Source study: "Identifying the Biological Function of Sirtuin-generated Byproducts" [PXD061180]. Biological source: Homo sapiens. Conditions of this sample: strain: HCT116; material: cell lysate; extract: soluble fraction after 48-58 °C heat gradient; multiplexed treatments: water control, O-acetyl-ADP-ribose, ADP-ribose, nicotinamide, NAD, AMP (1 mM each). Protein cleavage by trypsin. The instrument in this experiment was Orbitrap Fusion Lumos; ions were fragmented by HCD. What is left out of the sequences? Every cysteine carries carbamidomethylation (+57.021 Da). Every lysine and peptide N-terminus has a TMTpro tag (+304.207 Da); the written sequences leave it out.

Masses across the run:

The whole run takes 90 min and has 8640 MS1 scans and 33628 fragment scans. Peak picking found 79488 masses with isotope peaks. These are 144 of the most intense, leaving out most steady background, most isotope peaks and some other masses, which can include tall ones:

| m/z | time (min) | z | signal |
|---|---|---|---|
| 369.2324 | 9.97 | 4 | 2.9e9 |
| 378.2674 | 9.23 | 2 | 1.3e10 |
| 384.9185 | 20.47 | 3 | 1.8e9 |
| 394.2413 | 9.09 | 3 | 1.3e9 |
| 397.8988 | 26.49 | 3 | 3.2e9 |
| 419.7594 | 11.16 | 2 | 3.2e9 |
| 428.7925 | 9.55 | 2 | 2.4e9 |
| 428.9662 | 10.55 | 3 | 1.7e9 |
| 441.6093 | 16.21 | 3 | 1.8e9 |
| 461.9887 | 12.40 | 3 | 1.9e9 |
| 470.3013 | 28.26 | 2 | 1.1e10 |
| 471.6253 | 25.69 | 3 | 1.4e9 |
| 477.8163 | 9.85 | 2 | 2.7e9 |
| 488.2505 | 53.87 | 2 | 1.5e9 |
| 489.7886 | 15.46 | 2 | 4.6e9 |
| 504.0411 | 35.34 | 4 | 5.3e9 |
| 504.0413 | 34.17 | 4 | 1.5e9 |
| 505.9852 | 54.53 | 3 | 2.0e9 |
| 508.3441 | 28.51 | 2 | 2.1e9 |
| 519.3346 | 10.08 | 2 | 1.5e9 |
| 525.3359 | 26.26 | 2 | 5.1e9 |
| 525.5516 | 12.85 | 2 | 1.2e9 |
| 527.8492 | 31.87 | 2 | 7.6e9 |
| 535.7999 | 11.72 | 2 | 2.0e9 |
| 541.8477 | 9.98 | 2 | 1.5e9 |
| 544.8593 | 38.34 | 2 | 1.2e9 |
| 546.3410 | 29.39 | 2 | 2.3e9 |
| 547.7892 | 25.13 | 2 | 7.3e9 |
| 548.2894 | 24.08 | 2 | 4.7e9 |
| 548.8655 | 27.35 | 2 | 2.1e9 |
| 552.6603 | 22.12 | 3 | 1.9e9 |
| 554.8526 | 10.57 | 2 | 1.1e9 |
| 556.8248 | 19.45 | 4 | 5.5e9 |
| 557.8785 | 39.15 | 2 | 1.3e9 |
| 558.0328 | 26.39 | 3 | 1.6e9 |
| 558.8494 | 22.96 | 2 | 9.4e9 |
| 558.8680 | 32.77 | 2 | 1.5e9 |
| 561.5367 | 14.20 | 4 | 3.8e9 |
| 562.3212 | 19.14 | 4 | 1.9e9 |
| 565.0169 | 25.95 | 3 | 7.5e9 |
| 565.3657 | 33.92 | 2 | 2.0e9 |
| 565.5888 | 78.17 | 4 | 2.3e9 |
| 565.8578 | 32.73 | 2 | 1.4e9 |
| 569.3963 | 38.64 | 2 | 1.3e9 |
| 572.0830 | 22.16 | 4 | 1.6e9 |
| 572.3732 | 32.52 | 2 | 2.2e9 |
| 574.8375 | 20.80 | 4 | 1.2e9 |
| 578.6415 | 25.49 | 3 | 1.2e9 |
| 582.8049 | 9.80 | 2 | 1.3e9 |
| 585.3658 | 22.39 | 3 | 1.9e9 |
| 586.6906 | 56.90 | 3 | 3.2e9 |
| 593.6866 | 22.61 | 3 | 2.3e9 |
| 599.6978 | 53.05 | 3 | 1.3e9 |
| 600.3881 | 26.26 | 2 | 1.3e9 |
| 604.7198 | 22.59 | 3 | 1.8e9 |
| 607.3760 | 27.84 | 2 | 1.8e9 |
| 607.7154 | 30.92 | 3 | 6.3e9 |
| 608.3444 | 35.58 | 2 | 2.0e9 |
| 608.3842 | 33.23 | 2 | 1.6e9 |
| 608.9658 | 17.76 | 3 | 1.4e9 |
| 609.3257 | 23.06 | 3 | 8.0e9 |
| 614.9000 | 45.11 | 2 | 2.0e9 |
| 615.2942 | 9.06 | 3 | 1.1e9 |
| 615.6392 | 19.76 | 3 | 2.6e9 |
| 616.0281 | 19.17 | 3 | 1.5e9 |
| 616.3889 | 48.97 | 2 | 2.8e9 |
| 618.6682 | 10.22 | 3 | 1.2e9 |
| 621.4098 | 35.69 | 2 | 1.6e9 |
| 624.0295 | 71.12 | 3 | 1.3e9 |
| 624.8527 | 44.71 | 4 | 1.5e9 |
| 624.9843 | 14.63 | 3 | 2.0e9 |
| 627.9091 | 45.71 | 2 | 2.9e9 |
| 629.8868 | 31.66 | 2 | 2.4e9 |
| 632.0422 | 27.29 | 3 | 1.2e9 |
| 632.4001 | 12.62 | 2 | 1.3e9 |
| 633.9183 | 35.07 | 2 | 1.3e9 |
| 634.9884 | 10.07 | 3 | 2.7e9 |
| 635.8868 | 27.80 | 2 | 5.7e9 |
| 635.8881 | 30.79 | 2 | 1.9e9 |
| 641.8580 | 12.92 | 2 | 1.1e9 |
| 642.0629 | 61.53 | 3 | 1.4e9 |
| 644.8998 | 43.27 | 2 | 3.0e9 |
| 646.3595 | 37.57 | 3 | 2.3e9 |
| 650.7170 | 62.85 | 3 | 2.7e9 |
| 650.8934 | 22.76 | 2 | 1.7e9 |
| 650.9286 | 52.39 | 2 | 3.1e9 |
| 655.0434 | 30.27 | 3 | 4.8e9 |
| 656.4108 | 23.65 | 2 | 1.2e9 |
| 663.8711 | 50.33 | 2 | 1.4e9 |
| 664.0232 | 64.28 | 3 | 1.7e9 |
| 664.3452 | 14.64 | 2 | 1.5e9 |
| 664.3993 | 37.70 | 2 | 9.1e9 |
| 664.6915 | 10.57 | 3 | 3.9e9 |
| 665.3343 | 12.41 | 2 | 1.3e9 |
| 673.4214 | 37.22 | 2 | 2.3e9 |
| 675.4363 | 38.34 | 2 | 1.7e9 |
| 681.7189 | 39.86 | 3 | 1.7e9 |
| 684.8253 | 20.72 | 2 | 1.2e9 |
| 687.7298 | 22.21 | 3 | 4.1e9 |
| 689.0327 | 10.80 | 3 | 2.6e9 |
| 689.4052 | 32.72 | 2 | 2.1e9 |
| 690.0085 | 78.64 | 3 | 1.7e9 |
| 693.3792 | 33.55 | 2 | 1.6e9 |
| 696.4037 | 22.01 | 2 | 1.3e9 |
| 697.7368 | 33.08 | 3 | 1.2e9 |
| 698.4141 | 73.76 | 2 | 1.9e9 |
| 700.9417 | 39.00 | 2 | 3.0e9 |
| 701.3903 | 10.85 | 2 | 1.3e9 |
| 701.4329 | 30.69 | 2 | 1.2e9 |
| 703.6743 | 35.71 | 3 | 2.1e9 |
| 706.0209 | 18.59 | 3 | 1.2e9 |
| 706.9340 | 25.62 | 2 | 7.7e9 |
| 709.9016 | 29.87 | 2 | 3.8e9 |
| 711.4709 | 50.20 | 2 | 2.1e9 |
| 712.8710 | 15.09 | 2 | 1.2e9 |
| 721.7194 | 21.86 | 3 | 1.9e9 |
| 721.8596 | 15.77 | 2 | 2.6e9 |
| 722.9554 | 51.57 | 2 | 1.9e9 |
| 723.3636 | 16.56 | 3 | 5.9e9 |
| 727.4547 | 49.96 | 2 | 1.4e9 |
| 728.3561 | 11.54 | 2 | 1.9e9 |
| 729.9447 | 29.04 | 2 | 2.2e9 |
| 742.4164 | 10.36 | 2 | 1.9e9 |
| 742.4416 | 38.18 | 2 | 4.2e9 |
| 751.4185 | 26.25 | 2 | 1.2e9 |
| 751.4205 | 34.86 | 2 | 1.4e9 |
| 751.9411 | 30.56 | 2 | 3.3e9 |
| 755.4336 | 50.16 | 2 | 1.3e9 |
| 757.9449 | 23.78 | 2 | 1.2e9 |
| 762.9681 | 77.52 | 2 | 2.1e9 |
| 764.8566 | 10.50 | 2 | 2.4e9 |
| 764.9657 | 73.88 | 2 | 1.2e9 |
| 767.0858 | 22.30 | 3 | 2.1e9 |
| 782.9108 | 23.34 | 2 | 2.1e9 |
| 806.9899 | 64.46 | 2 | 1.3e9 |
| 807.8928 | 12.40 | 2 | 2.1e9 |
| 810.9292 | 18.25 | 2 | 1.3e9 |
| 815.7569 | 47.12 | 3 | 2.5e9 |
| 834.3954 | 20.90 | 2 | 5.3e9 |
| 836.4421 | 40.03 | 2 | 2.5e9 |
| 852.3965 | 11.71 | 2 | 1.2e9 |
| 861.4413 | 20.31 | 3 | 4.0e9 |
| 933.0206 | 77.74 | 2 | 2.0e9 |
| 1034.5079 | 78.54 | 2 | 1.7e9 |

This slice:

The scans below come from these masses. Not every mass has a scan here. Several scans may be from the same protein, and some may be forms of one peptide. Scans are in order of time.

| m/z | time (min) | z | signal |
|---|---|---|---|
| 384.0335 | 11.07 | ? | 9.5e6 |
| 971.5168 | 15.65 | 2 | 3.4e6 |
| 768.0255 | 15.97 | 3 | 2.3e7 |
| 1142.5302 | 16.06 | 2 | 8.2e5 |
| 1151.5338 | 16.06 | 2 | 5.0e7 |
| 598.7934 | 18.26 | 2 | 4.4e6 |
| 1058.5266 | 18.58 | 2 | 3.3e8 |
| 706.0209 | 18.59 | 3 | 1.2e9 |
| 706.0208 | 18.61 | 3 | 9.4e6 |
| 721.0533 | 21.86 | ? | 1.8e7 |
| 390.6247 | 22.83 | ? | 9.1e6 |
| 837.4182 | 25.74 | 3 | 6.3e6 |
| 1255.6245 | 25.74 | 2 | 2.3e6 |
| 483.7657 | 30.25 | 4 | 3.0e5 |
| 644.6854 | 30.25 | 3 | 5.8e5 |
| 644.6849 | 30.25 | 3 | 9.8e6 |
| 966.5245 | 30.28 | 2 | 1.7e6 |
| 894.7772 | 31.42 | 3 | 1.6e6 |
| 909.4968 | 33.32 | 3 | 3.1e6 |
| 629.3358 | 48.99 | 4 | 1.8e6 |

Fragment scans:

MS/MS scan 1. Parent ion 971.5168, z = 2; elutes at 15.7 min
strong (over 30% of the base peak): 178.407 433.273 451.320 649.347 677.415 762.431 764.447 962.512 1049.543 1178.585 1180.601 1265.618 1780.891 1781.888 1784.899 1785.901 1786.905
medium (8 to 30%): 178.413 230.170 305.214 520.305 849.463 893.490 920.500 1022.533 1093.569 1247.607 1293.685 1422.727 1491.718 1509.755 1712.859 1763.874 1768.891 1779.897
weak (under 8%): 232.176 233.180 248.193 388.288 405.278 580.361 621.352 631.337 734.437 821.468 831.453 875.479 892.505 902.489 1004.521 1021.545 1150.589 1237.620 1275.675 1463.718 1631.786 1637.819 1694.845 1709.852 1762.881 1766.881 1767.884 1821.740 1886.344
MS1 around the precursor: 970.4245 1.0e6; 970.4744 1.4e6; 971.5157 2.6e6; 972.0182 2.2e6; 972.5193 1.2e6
Peak identities: 451.320 = y1 +K | 580.361 = y2 +E | 677.415 = y3 +P | 764.447 = y4 +S | 893.490 = y5 +E | 1022.533 = y6 +E | 1093.569 = y7 +A | 1180.601 = y8 +S | 1293.685 = y9 +L | 1422.727 = y10 +E | 1509.755 = y11 +S | 433.273 = b1 +Q | 520.305 = b2 +S | 649.347 = b3 +E | 762.431 = b4 +L | 849.463 = b5 +S | 920.500 = b6 +A | 1049.543 = b7 +E | 1178.585 = b8 +E | 1265.618 = b9 +S | 1491.718 = b11 +PE | 875.479 = y5-H2O | 1004.521 = y6-H2O | 1275.675 = y9-H2O | 631.337 = b3-H2O | 831.453 = b5-H2O | 902.489 = b6-H2O | 1247.607 = b9-H2O | 405.278 = a1 | 621.352 = a3 | 734.437 = a4 | 821.468 = a5 | 892.505 = a6 | 1021.545 = a7 | 1150.589 = a8 | 1237.620 = a9 | 1463.718 = a11 | 962.512 = precursor-H2O^2+ | 305.214 = cleaved tag
Sequence: QSELSAEESPEK
How sure: 99%
From: Coiled-coil domain-containing protein 93 (CCDC93, Q567U6)

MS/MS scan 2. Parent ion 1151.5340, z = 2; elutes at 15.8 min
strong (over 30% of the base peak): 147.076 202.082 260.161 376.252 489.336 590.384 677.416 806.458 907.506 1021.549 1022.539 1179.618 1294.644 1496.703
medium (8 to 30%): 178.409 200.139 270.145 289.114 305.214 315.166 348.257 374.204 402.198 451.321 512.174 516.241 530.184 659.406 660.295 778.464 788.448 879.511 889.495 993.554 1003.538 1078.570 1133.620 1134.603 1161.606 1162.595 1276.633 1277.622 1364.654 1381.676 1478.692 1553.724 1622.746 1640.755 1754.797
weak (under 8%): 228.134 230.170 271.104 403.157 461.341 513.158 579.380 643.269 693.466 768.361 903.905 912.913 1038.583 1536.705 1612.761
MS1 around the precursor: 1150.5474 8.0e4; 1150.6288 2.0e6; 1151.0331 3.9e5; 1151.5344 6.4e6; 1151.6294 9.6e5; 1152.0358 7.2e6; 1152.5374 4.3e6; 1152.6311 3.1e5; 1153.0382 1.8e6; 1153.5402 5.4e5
Peak identities: 147.076 = y1 +Q | 260.161 = y2 +I | 374.204 = y3 +N | 376.252 = b1 +A | 489.336 = b2 +L | 590.384 = b3 +T | 677.416 = b4 +S | 806.458 = b5 +E | 907.506 = b6 +T | 1021.549 = b7 +N | 1078.570 = b8 +G | 1179.618 = b9 +T | 1294.644 = b10 +D | 1381.676 = b11 +S | 1496.703 = b12 +N[Deamidated] | 1553.724 = b13 +G | 1640.755 = b14 +S | 1754.797 = b15 +N | 659.406 = b4-H2O | 788.448 = b5-H2O | 889.495 = b6-H2O | 1003.538 = b7-H2O | 1161.606 = b9-H2O | 1162.595 = b9-NH3 | 1276.633 = b10-H2O | 1277.622 = b10-NH3 | 1364.654 = b11-NH3 | 1478.692 = b12-H2O | 1536.705 = b13-NH3 | 1622.746 = b14-H2O | 348.257 = a1 | 461.341 = a2 | 778.464 = a5 | 879.511 = a6 | 993.554 = a7 | 1612.761 = a14 | 200.139 = internal NI-CO | 202.082 = internal SN | 228.134 = internal NI | 271.104 = internal SNS-H2O | 289.114 = internal SNS | 315.166 = internal SNI | 402.198 = internal SSNI | 403.157 = internal NSSN | 305.214 = cleaved tag
Sequence: ALTSETNGTDSN[Deamidated]GSNSSNIQ
How sure: 99%
From: Protein phosphatase 3 catalytic subunit alpha (PPP3CA, Q08209)

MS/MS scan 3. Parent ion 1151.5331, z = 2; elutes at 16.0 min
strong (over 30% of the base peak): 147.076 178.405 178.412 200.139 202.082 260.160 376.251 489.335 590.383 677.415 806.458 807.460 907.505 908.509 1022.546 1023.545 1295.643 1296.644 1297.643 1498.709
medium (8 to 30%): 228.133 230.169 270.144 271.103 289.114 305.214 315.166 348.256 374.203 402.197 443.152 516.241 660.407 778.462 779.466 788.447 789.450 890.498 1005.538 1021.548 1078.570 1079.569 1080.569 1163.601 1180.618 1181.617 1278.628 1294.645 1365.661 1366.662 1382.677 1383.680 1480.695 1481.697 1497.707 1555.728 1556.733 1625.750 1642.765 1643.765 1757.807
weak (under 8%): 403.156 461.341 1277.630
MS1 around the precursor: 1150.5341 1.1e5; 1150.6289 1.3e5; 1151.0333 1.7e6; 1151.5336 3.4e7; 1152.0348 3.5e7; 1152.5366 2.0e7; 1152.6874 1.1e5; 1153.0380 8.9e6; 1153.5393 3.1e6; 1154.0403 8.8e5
The same precursor as scan 2 and at about the same time. A modification may sit on another residue here, which would move the fragments between the two sites. Shared peaks include that scan's b2, b3, b4, b5, b6, y1, y2 and y3.
Peak identities: 147.076 = y1 +Q | 260.160 = y2 +I | 374.203 = y3 +N | 376.251 = b1 +A | 489.335 = b2 +L | 590.383 = b3 +T | 677.415 = b4 +S | 806.458 = b5 +E | 907.505 = b6 +T | 788.447 = b5-H2O | 1277.630 = b10-H2O | 348.256 = a1 | 461.341 = a2 | 778.462 = a5 | 200.139 = internal NI-CO | 202.082 = internal SN | 228.133 = internal NI | 271.103 = internal SNS-H2O | 289.114 = internal SNS | 315.166 = internal SNI | 402.197 = internal SSNI | 403.156 = internal NSSN | 305.214 = cleaved tag
Sequence: ALTSETN[Deamidated]GTDSNGSNSSNIQ
How sure: 70%
Could also be: ALTSETNGTDSN[Deamidated]GSNSSNIQ, probability 15%
The peaks do not settle the modification site.
From: Protein phosphatase 3 catalytic subunit alpha (PPP3CA, Q08209), if the peptide is right

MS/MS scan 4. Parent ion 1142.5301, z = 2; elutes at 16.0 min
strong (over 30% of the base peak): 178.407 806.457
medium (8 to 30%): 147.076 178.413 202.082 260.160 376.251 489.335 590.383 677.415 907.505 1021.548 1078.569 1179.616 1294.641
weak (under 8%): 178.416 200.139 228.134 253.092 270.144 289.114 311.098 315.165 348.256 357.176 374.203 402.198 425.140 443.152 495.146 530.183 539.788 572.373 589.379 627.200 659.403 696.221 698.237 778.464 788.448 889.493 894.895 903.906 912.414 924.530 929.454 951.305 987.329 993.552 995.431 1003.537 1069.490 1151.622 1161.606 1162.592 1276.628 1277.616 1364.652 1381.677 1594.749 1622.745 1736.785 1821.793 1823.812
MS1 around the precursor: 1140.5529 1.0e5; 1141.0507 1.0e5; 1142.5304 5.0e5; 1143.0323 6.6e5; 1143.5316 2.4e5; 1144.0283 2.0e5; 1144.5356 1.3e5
Compared with scan 2, this peptide measures about 18.01 Da lighter. Recurring here: that scan's b7, b8, b9, b10, b11, y1, y2 and y3. Moved by the same mass: scan 2's b14 to 1622.745, b15 to 1736.785.
Peak identities: 147.076 = y1 +Q | 260.160 = y2 +I | 374.203 = y3 +N | 376.251 = b1 +A | 489.335 = b2 +L | 590.383 = b3 +T | 677.415 = b4 +S | 806.457 = b5 +E | 907.505 = b6 +T | 1021.548 = b7 +N | 1078.569 = b8 +G | 1179.616 = b9 +T | 1294.641 = b10 +D | 1381.677 = b11 +S | 1622.745 = b14 +N[Ammonia-loss]GS | 1736.785 = b15 +N | 1823.812 = b16 +S | 357.176 = y3-NH3 | 572.373 = b3-H2O | 659.403 = b4-H2O | 788.448 = b5-H2O | 889.493 = b6-H2O | 1003.537 = b7-H2O | 1161.606 = b9-H2O | 1162.592 = b9-NH3 | 1276.628 = b10-H2O | 1277.616 = b10-NH3 | 1364.652 = b11-NH3 | 348.256 = a1 | 778.464 = a5 | 993.552 = a7 | 1151.622 = a9 | 1594.749 = a14 | 200.139 = internal NI-CO | 202.082 = internal SN | 228.134 = internal NI | 289.114 = internal SNS | 315.165 = internal SNI | 402.198 = internal SSNI
Sequence: ALTSETNGTDSN[Ammonia-loss]GSNSSNIQ
How sure: 65%
From: Protein phosphatase 3 catalytic subunit alpha (PPP3CA, Q08209), if the peptide is right

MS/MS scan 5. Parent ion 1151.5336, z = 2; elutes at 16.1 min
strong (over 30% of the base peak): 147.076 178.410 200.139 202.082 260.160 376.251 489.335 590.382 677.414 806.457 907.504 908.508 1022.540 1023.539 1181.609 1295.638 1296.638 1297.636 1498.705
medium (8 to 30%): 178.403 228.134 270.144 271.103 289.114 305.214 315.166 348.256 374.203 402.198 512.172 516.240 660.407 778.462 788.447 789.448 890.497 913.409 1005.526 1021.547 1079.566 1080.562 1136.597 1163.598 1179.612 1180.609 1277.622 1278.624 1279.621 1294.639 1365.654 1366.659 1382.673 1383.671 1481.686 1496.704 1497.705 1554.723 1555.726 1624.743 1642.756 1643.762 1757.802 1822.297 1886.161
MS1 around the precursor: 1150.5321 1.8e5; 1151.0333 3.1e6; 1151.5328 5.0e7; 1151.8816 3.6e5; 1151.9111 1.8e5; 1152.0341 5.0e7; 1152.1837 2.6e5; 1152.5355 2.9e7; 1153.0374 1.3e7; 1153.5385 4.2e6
Same precursor as scan 2 and at about the same time. A modification may sit on another residue here, which would move the fragments between the two sites. Recurring here: scan 2's b3, b4, b5, b6, b12, y1, y2 and y3.
Peak identities: 147.076 = y1 +Q | 260.160 = y2 +I | 374.203 = y3 +N | 376.251 = b1 +A | 489.335 = b2 +L | 590.382 = b3 +T | 677.414 = b4 +S | 806.457 = b5 +E | 907.504 = b6 +T | 1022.540 = b7 +N[Deamidated] | 1180.609 = b9 +GT | 1295.638 = b10 +D | 1496.704 = b12 +SN | 788.447 = b5-H2O | 1277.622 = b10-H2O | 348.256 = a1 | 778.462 = a5 | 200.139 = internal NI-CO | 202.082 = internal SN | 228.134 = internal NI | 271.103 = internal SNS-H2O | 289.114 = internal SNS | 315.166 = internal SNI | 402.198 = internal SSNI | 305.214 = cleaved tag | 908.508 = b6 isotope | 1023.539 = b7 isotope | 1181.609 = b9 isotope | 1296.638 = b10 isotope | 1297.636 = b10 2nd isotope
Sequence: ALTSETN[Deamidated]GTDSNGSNSSNIQ
How sure: 95%
From: Protein phosphatase 3 catalytic subunit alpha (PPP3CA, Q08209)

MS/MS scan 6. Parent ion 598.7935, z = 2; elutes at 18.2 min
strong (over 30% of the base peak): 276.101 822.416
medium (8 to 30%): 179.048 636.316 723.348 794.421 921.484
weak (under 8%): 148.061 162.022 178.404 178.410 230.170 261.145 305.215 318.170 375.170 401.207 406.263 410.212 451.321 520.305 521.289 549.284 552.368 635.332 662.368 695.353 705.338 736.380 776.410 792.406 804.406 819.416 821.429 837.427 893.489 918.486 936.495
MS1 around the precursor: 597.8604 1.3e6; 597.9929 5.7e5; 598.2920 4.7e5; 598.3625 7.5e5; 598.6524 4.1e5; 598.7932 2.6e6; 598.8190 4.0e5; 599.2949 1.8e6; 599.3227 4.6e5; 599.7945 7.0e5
Peak identities: 179.048 = y1 +C | 276.101 = y2 +P | 375.170 = y3 +V | 406.263 = b1 +T | 521.289 = b2 +D | 636.316 = b3 +D | 723.348 = b4 +S | 822.416 = b5 +V | 921.484 = b6 +V | 705.338 = b4-H2O | 804.406 = b5-H2O | 695.353 = a4 | 794.421 = a5 | 893.489 = a6 | 305.215 = cleaved tag
Sequence: TDDSVVPC
How sure: 99%
From: Dual specificity protein kinase TTK (TTK, P33981)

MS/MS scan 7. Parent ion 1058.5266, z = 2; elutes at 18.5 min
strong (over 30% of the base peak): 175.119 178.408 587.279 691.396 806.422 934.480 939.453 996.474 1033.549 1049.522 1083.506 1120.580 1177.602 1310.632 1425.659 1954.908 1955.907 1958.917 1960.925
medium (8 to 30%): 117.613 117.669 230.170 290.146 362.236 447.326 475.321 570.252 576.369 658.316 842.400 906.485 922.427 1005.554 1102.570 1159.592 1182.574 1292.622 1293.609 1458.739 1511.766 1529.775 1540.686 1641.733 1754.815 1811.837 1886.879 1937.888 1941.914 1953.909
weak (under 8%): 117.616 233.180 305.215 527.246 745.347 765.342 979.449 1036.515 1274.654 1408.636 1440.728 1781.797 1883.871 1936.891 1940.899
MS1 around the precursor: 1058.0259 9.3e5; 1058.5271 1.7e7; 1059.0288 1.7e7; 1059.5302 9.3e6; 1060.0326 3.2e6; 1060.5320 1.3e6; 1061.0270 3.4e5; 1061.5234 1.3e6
Peak identities: 175.119 = y1 +R | 290.146 = y2 +D | 587.279 = y5 +PAE | 658.316 = y6 +A | 745.347 = y7 +S | 842.400 = y8 +P | 939.453 = y9 +P | 996.474 = y10 +G | 1083.506 = y11 +S | 1182.574 = y12 +V | 1310.632 = y13 +Q | 1425.659 = y14 +D | 1540.686 = y15 +D | 1641.733 = y16 +T | 1754.815 = y17 +L | 362.236 = b1 +G | 475.321 = b2 +L | 576.369 = b3 +T | 691.396 = b4 +D | 806.422 = b5 +D | 934.480 = b6 +Q | 1033.549 = b7 +V | 1120.580 = b8 +S | 1177.602 = b9 +G | 1274.654 = b10 +P | 1458.739 = b12 +PS | 1529.775 = b13 +A | 570.252 = y5-NH3 | 922.427 = y9-NH3 | 979.449 = y10-NH3 | 1292.622 = y13-H2O | 1293.609 = y13-NH3 | 1408.636 = y14-NH3 | 1102.570 = b8-H2O | 1159.592 = b9-H2O | 1440.728 = b12-H2O | 1511.766 = b13-H2O | 447.326 = a2 | 906.485 = a6 | 1005.554 = a7 | 1049.522 = precursor-H2O^2+ | 305.215 = cleaved tag
Sequence: GLTDDQVSGPPSAPAEDR
How sure: 99%
From: Protein TFG (TFG, Q92734)

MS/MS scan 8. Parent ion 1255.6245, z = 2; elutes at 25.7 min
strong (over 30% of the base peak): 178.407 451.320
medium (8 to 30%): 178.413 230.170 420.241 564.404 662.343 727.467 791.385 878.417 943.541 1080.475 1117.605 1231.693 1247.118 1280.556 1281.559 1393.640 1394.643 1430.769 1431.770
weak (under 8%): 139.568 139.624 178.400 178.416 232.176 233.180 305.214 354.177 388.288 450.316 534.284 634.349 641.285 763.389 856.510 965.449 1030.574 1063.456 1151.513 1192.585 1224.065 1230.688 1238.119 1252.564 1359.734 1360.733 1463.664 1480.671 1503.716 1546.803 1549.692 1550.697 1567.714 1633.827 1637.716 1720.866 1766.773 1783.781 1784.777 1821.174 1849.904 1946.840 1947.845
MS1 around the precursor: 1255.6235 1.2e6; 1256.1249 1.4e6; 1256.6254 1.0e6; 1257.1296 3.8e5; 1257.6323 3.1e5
Peak identities: 451.320 = y1 +K | 564.404 = y2 +I | 727.467 = y3 +Y | 856.510 = y4 +E | 943.541 = y5 +S | 1030.574 = y6 +S | 1117.605 = y7 +S | 1230.688 = y8 +L | 1359.734 = y9 +E | 1430.769 = y10 +A | 420.241 = b1 +D | 534.284 = b2 +N | 662.343 = b3 +Q | 791.385 = b4 +E | 878.417 = b5 +S | 965.449 = b6 +S | 1080.475 = b7 +D | 1151.513 = b8 +A | 1280.556 = b9 +E | 1393.640 = b10 +L | 1480.671 = b11 +S | 1567.714 = b12 +S | 1783.781 = b14 +SE | 1946.840 = b15 +Y | 1063.456 = b7-NH3 | 1549.692 = b12-H2O | 1637.716 = b13-NH3 | 634.349 = a3 | 763.389 = a4 | 1252.564 = a9 | 1247.118 = precursor-NH3^2+ | 305.214 = cleaved tag | 1231.693 = y8 isotope | 1281.559 = b9 isotope | 1394.643 = b10 isotope | 1431.770 = y10 isotope | 1784.777 = b14 isotope | 1947.845 = b15 isotope
Sequence: DNQESSDAELSSSEYIK
How sure: 99%
From: Chromosome alignment-maintaining phosphoprotein 1 (CHAMP1, Q96JM3)

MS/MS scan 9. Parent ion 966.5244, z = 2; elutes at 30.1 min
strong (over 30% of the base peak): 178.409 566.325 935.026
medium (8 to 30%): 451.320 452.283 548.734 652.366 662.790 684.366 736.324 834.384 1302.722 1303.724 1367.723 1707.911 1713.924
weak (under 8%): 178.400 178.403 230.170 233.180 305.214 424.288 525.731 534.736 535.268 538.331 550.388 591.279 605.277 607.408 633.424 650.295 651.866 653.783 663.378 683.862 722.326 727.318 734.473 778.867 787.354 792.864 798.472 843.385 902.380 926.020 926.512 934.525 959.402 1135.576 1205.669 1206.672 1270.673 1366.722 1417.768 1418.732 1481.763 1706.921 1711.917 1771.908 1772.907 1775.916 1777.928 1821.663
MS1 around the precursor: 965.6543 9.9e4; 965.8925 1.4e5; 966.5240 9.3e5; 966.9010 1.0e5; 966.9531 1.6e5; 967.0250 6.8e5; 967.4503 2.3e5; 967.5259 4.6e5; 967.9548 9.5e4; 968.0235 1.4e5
Peak identities: 451.320 = y1 +K | 550.388 = y2 +V | 798.472 = y4 +TM[Oxidation] | 1366.722 = y10 | 683.862 = y10^2+ | 452.283 = b1 +F | 566.325 = b2 +N | 663.378 = b3 +P | 633.424 = y3-CH4SO | 734.473 = y4-CH4SO | 1205.669 = y9-CH4SO | 1302.722 = y10-CH4SO | 651.866 = y10-CH4SO^2+ | 424.288 = a1 | 538.331 = a2 | 934.525 = precursor-CH4SO^2+ | 305.214 = cleaved tag | 1206.672 = y9-CH4SO isotope
Sequence: FNPPTGTDTM[Oxidation]VK
How sure: 99%
From: Nuclear pore complex protein Nup98-Nup96 (NUP98, P52948)

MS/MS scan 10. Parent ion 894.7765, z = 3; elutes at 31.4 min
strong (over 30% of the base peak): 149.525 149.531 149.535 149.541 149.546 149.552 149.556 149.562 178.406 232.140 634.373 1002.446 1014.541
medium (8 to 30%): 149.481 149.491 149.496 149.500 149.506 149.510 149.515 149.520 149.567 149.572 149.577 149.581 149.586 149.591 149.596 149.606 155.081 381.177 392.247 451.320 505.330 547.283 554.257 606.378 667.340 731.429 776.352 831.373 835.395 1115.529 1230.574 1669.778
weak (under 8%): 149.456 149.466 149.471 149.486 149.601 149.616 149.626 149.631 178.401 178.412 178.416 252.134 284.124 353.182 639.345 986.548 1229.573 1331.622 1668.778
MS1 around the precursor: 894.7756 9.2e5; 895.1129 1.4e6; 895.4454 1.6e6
Peak identities: 232.140 = y2 +GR | 547.283 = y5 +TVD | 776.352 = y7 +ND | 1002.446 = y9 +PE | 1115.529 = y10 +I | 1229.573 = y11 +N | 1668.778 = y16 | 392.247 = b1 +S | 505.330 = b2 +L | 634.373 = b3 +E | 731.429 = b4 +P | 1014.541 = b7 +PGE | 606.378 = a3 | 986.548 = a7 | 252.134 = internal PPG | 284.124 = internal PGE | 381.177 = internal EPPG | 554.257 = internal PGPSTN | 1230.574 = y11 isotope | 1669.778 = y16 isotope
Sequence: SLEPPGEPGPSTNIPENDTVDGR
How sure: 99%
From: Protein TFG (TFG, Q92734)

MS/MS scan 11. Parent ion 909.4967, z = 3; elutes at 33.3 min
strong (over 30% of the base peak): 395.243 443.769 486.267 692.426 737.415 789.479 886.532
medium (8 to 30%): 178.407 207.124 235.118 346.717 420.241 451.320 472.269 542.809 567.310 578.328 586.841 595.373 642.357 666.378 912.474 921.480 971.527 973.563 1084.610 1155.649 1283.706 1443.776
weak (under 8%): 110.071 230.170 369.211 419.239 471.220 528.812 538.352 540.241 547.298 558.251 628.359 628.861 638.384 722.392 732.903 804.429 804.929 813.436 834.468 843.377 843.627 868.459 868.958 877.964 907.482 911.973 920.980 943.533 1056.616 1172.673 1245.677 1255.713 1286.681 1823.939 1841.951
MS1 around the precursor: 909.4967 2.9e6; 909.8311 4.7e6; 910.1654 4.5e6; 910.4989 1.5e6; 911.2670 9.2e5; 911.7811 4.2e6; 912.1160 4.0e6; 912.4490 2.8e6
Peak identities: 451.320 = y1 +K | 538.352 = y2 +S | 595.373 = y3 +G | 692.426 = y4 +P | 346.717 = y4^2+ | 789.479 = y5 +P | 395.243 = y5^2+ | 886.532 = y6 +P | 443.769 = y6^2+ | 973.563 = y7 +S | 1245.677 = y10 +GSQ | 1443.776 = y12 +PT | 722.392 = y12^2+ | 420.241 = b1 +D | 567.310 = b2 +F | 666.378 = b3 +V | 737.415 = b4 +A | 834.468 = b5 +P | 971.527 = b6 +H | 486.267 = b6^2+ | 1084.610 = b7 +L | 542.809 = b7^2+ | 1155.649 = b8 +A | 578.328 = b8^2+ | 1283.706 = b9 +Q | 642.357 = b9^2+ | 813.436 = b13^2+ | 920.980 = b15^2+ +QS | 804.429 = b13-H2O^2+ | 868.459 = b14-H2O^2+ | 868.958 = b14-NH3^2+ | 1823.939 = b15-NH3 | 911.973 = b15-H2O^2+ | 912.474 = b15-NH3^2+ | 638.384 = a3 | 943.533 = a6 | 1056.616 = a7 | 1255.713 = a9 | 207.124 = internal PH-CO | 235.118 = internal PH | 419.239 = internal APHL | 471.220 = internal PTGSQ | 547.298 = internal PHLAQ | 558.251 = internal PTGSQS | 110.071 = immonium H | 804.929 = b13-H2O^2+ isotope | 921.480 = b15^2+ isotope
Sequence: DFVAPHLAQPTGSQSPPPGSK
How sure: 99%
From: FAST kinase domain-containing protein 4 (TBRG4, Q969Z0)

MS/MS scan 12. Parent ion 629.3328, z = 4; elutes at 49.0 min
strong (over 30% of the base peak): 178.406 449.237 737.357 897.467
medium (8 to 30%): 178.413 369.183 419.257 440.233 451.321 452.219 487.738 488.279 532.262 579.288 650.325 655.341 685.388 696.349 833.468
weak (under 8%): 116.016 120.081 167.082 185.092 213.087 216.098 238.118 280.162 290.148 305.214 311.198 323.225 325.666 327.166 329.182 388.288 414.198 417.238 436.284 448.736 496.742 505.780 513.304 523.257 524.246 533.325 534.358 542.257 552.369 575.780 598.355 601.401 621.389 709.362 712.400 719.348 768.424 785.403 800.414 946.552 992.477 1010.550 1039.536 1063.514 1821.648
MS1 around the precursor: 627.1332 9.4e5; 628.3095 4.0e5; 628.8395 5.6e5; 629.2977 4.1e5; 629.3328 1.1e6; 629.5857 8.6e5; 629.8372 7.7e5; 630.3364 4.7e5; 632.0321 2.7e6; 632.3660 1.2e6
Peak identities: 451.321 = y1 +K | 598.355 = y2 +M[Oxidation] | 685.388 = y3 +S | 800.414 = y4 +D | 897.467 = y5 +P | 449.237 = y5^2+ | 1010.550 = y6 +L | 505.780 = y6^2+ | 419.257 = b1 +N | 579.288 = b2 +C | 650.325 = b3 +A | 737.357 = b4 +S | 992.477 = b7 +PSA | 1063.514 = b8 +A | 534.358 = y2-CH4SO | 621.389 = y3-CH4SO | 833.468 = y5-CH4SO | 417.238 = y5-CH4SO^2+ | 440.233 = y5-H2O^2+ | 946.552 = y6-CH4SO | 1039.536 = y17-H2O^2+ | 719.348 = b4-H2O | 709.362 = a4 | 327.166 = internal PSAA | 329.182 = internal SQL | 414.198 = internal PSAAS | 542.257 = internal PSAASQ | 305.214 = cleaved tag
Sequence: NCASPSAASQLILPDSM[Oxidation]K
How sure: 99%
From: Protein transport protein Sec24D (SEC24D, O94855)

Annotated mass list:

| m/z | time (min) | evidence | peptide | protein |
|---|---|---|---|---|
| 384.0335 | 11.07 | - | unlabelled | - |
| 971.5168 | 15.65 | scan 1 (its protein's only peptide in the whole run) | QSELSAEESPEK | CCDC93 (rests on one peptide) |
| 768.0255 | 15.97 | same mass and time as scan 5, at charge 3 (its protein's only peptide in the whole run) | ALTSETN[Deamidated]GTDSNGSNSSNIQ | PPP3CA (rests on one peptide) |
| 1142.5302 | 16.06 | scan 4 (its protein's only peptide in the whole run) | ALTSETNGTDSN[Ammonia-loss]GSNSSNIQ (uncertain) | PPP3CA, if the peptide is right (rests on one peptide) |
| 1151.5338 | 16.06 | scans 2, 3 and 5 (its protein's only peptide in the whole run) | ALTSETNGTDSN[Deamidated]GSNSSNIQ | PPP3CA (rests on one peptide) |
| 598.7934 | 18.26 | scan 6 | TDDSVVPC | TTK |
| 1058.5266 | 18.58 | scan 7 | GLTDDQVSGPPSAPAEDR | TFG |
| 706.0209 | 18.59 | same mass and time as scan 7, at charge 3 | GLTDDQVSGPPSAPAEDR | TFG |
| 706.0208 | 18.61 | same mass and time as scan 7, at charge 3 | GLTDDQVSGPPSAPAEDR | TFG |
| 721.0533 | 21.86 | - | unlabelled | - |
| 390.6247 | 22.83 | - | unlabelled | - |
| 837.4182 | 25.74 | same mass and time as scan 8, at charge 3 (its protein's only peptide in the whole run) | DNQESSDAELSSSEYIK | CHAMP1 (rests on one peptide) |
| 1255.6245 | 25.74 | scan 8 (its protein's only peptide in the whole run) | DNQESSDAELSSSEYIK | CHAMP1 (rests on one peptide) |
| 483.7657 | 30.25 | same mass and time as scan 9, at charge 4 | FNPPTGTDTM[Oxidation]VK | NUP98 |
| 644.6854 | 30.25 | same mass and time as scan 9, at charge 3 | FNPPTGTDTM[Oxidation]VK | NUP98 |
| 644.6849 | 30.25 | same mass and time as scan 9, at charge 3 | FNPPTGTDTM[Oxidation]VK | NUP98 |
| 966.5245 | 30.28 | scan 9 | FNPPTGTDTM[Oxidation]VK | NUP98 |
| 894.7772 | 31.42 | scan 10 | SLEPPGEPGPSTNIPENDTVDGR | TFG |
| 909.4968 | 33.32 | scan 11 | DFVAPHLAQPTGSQSPPPGSK | TBRG4 |
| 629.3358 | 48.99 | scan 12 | NCASPSAASQLILPDSM[Oxidation]K | SEC24D |

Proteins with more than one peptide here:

- Scans 7 and 10: 2 peptides of Protein TFG (TFG, Q92734). These scans cover residues 122-144 and 186-203 of its 400 residues.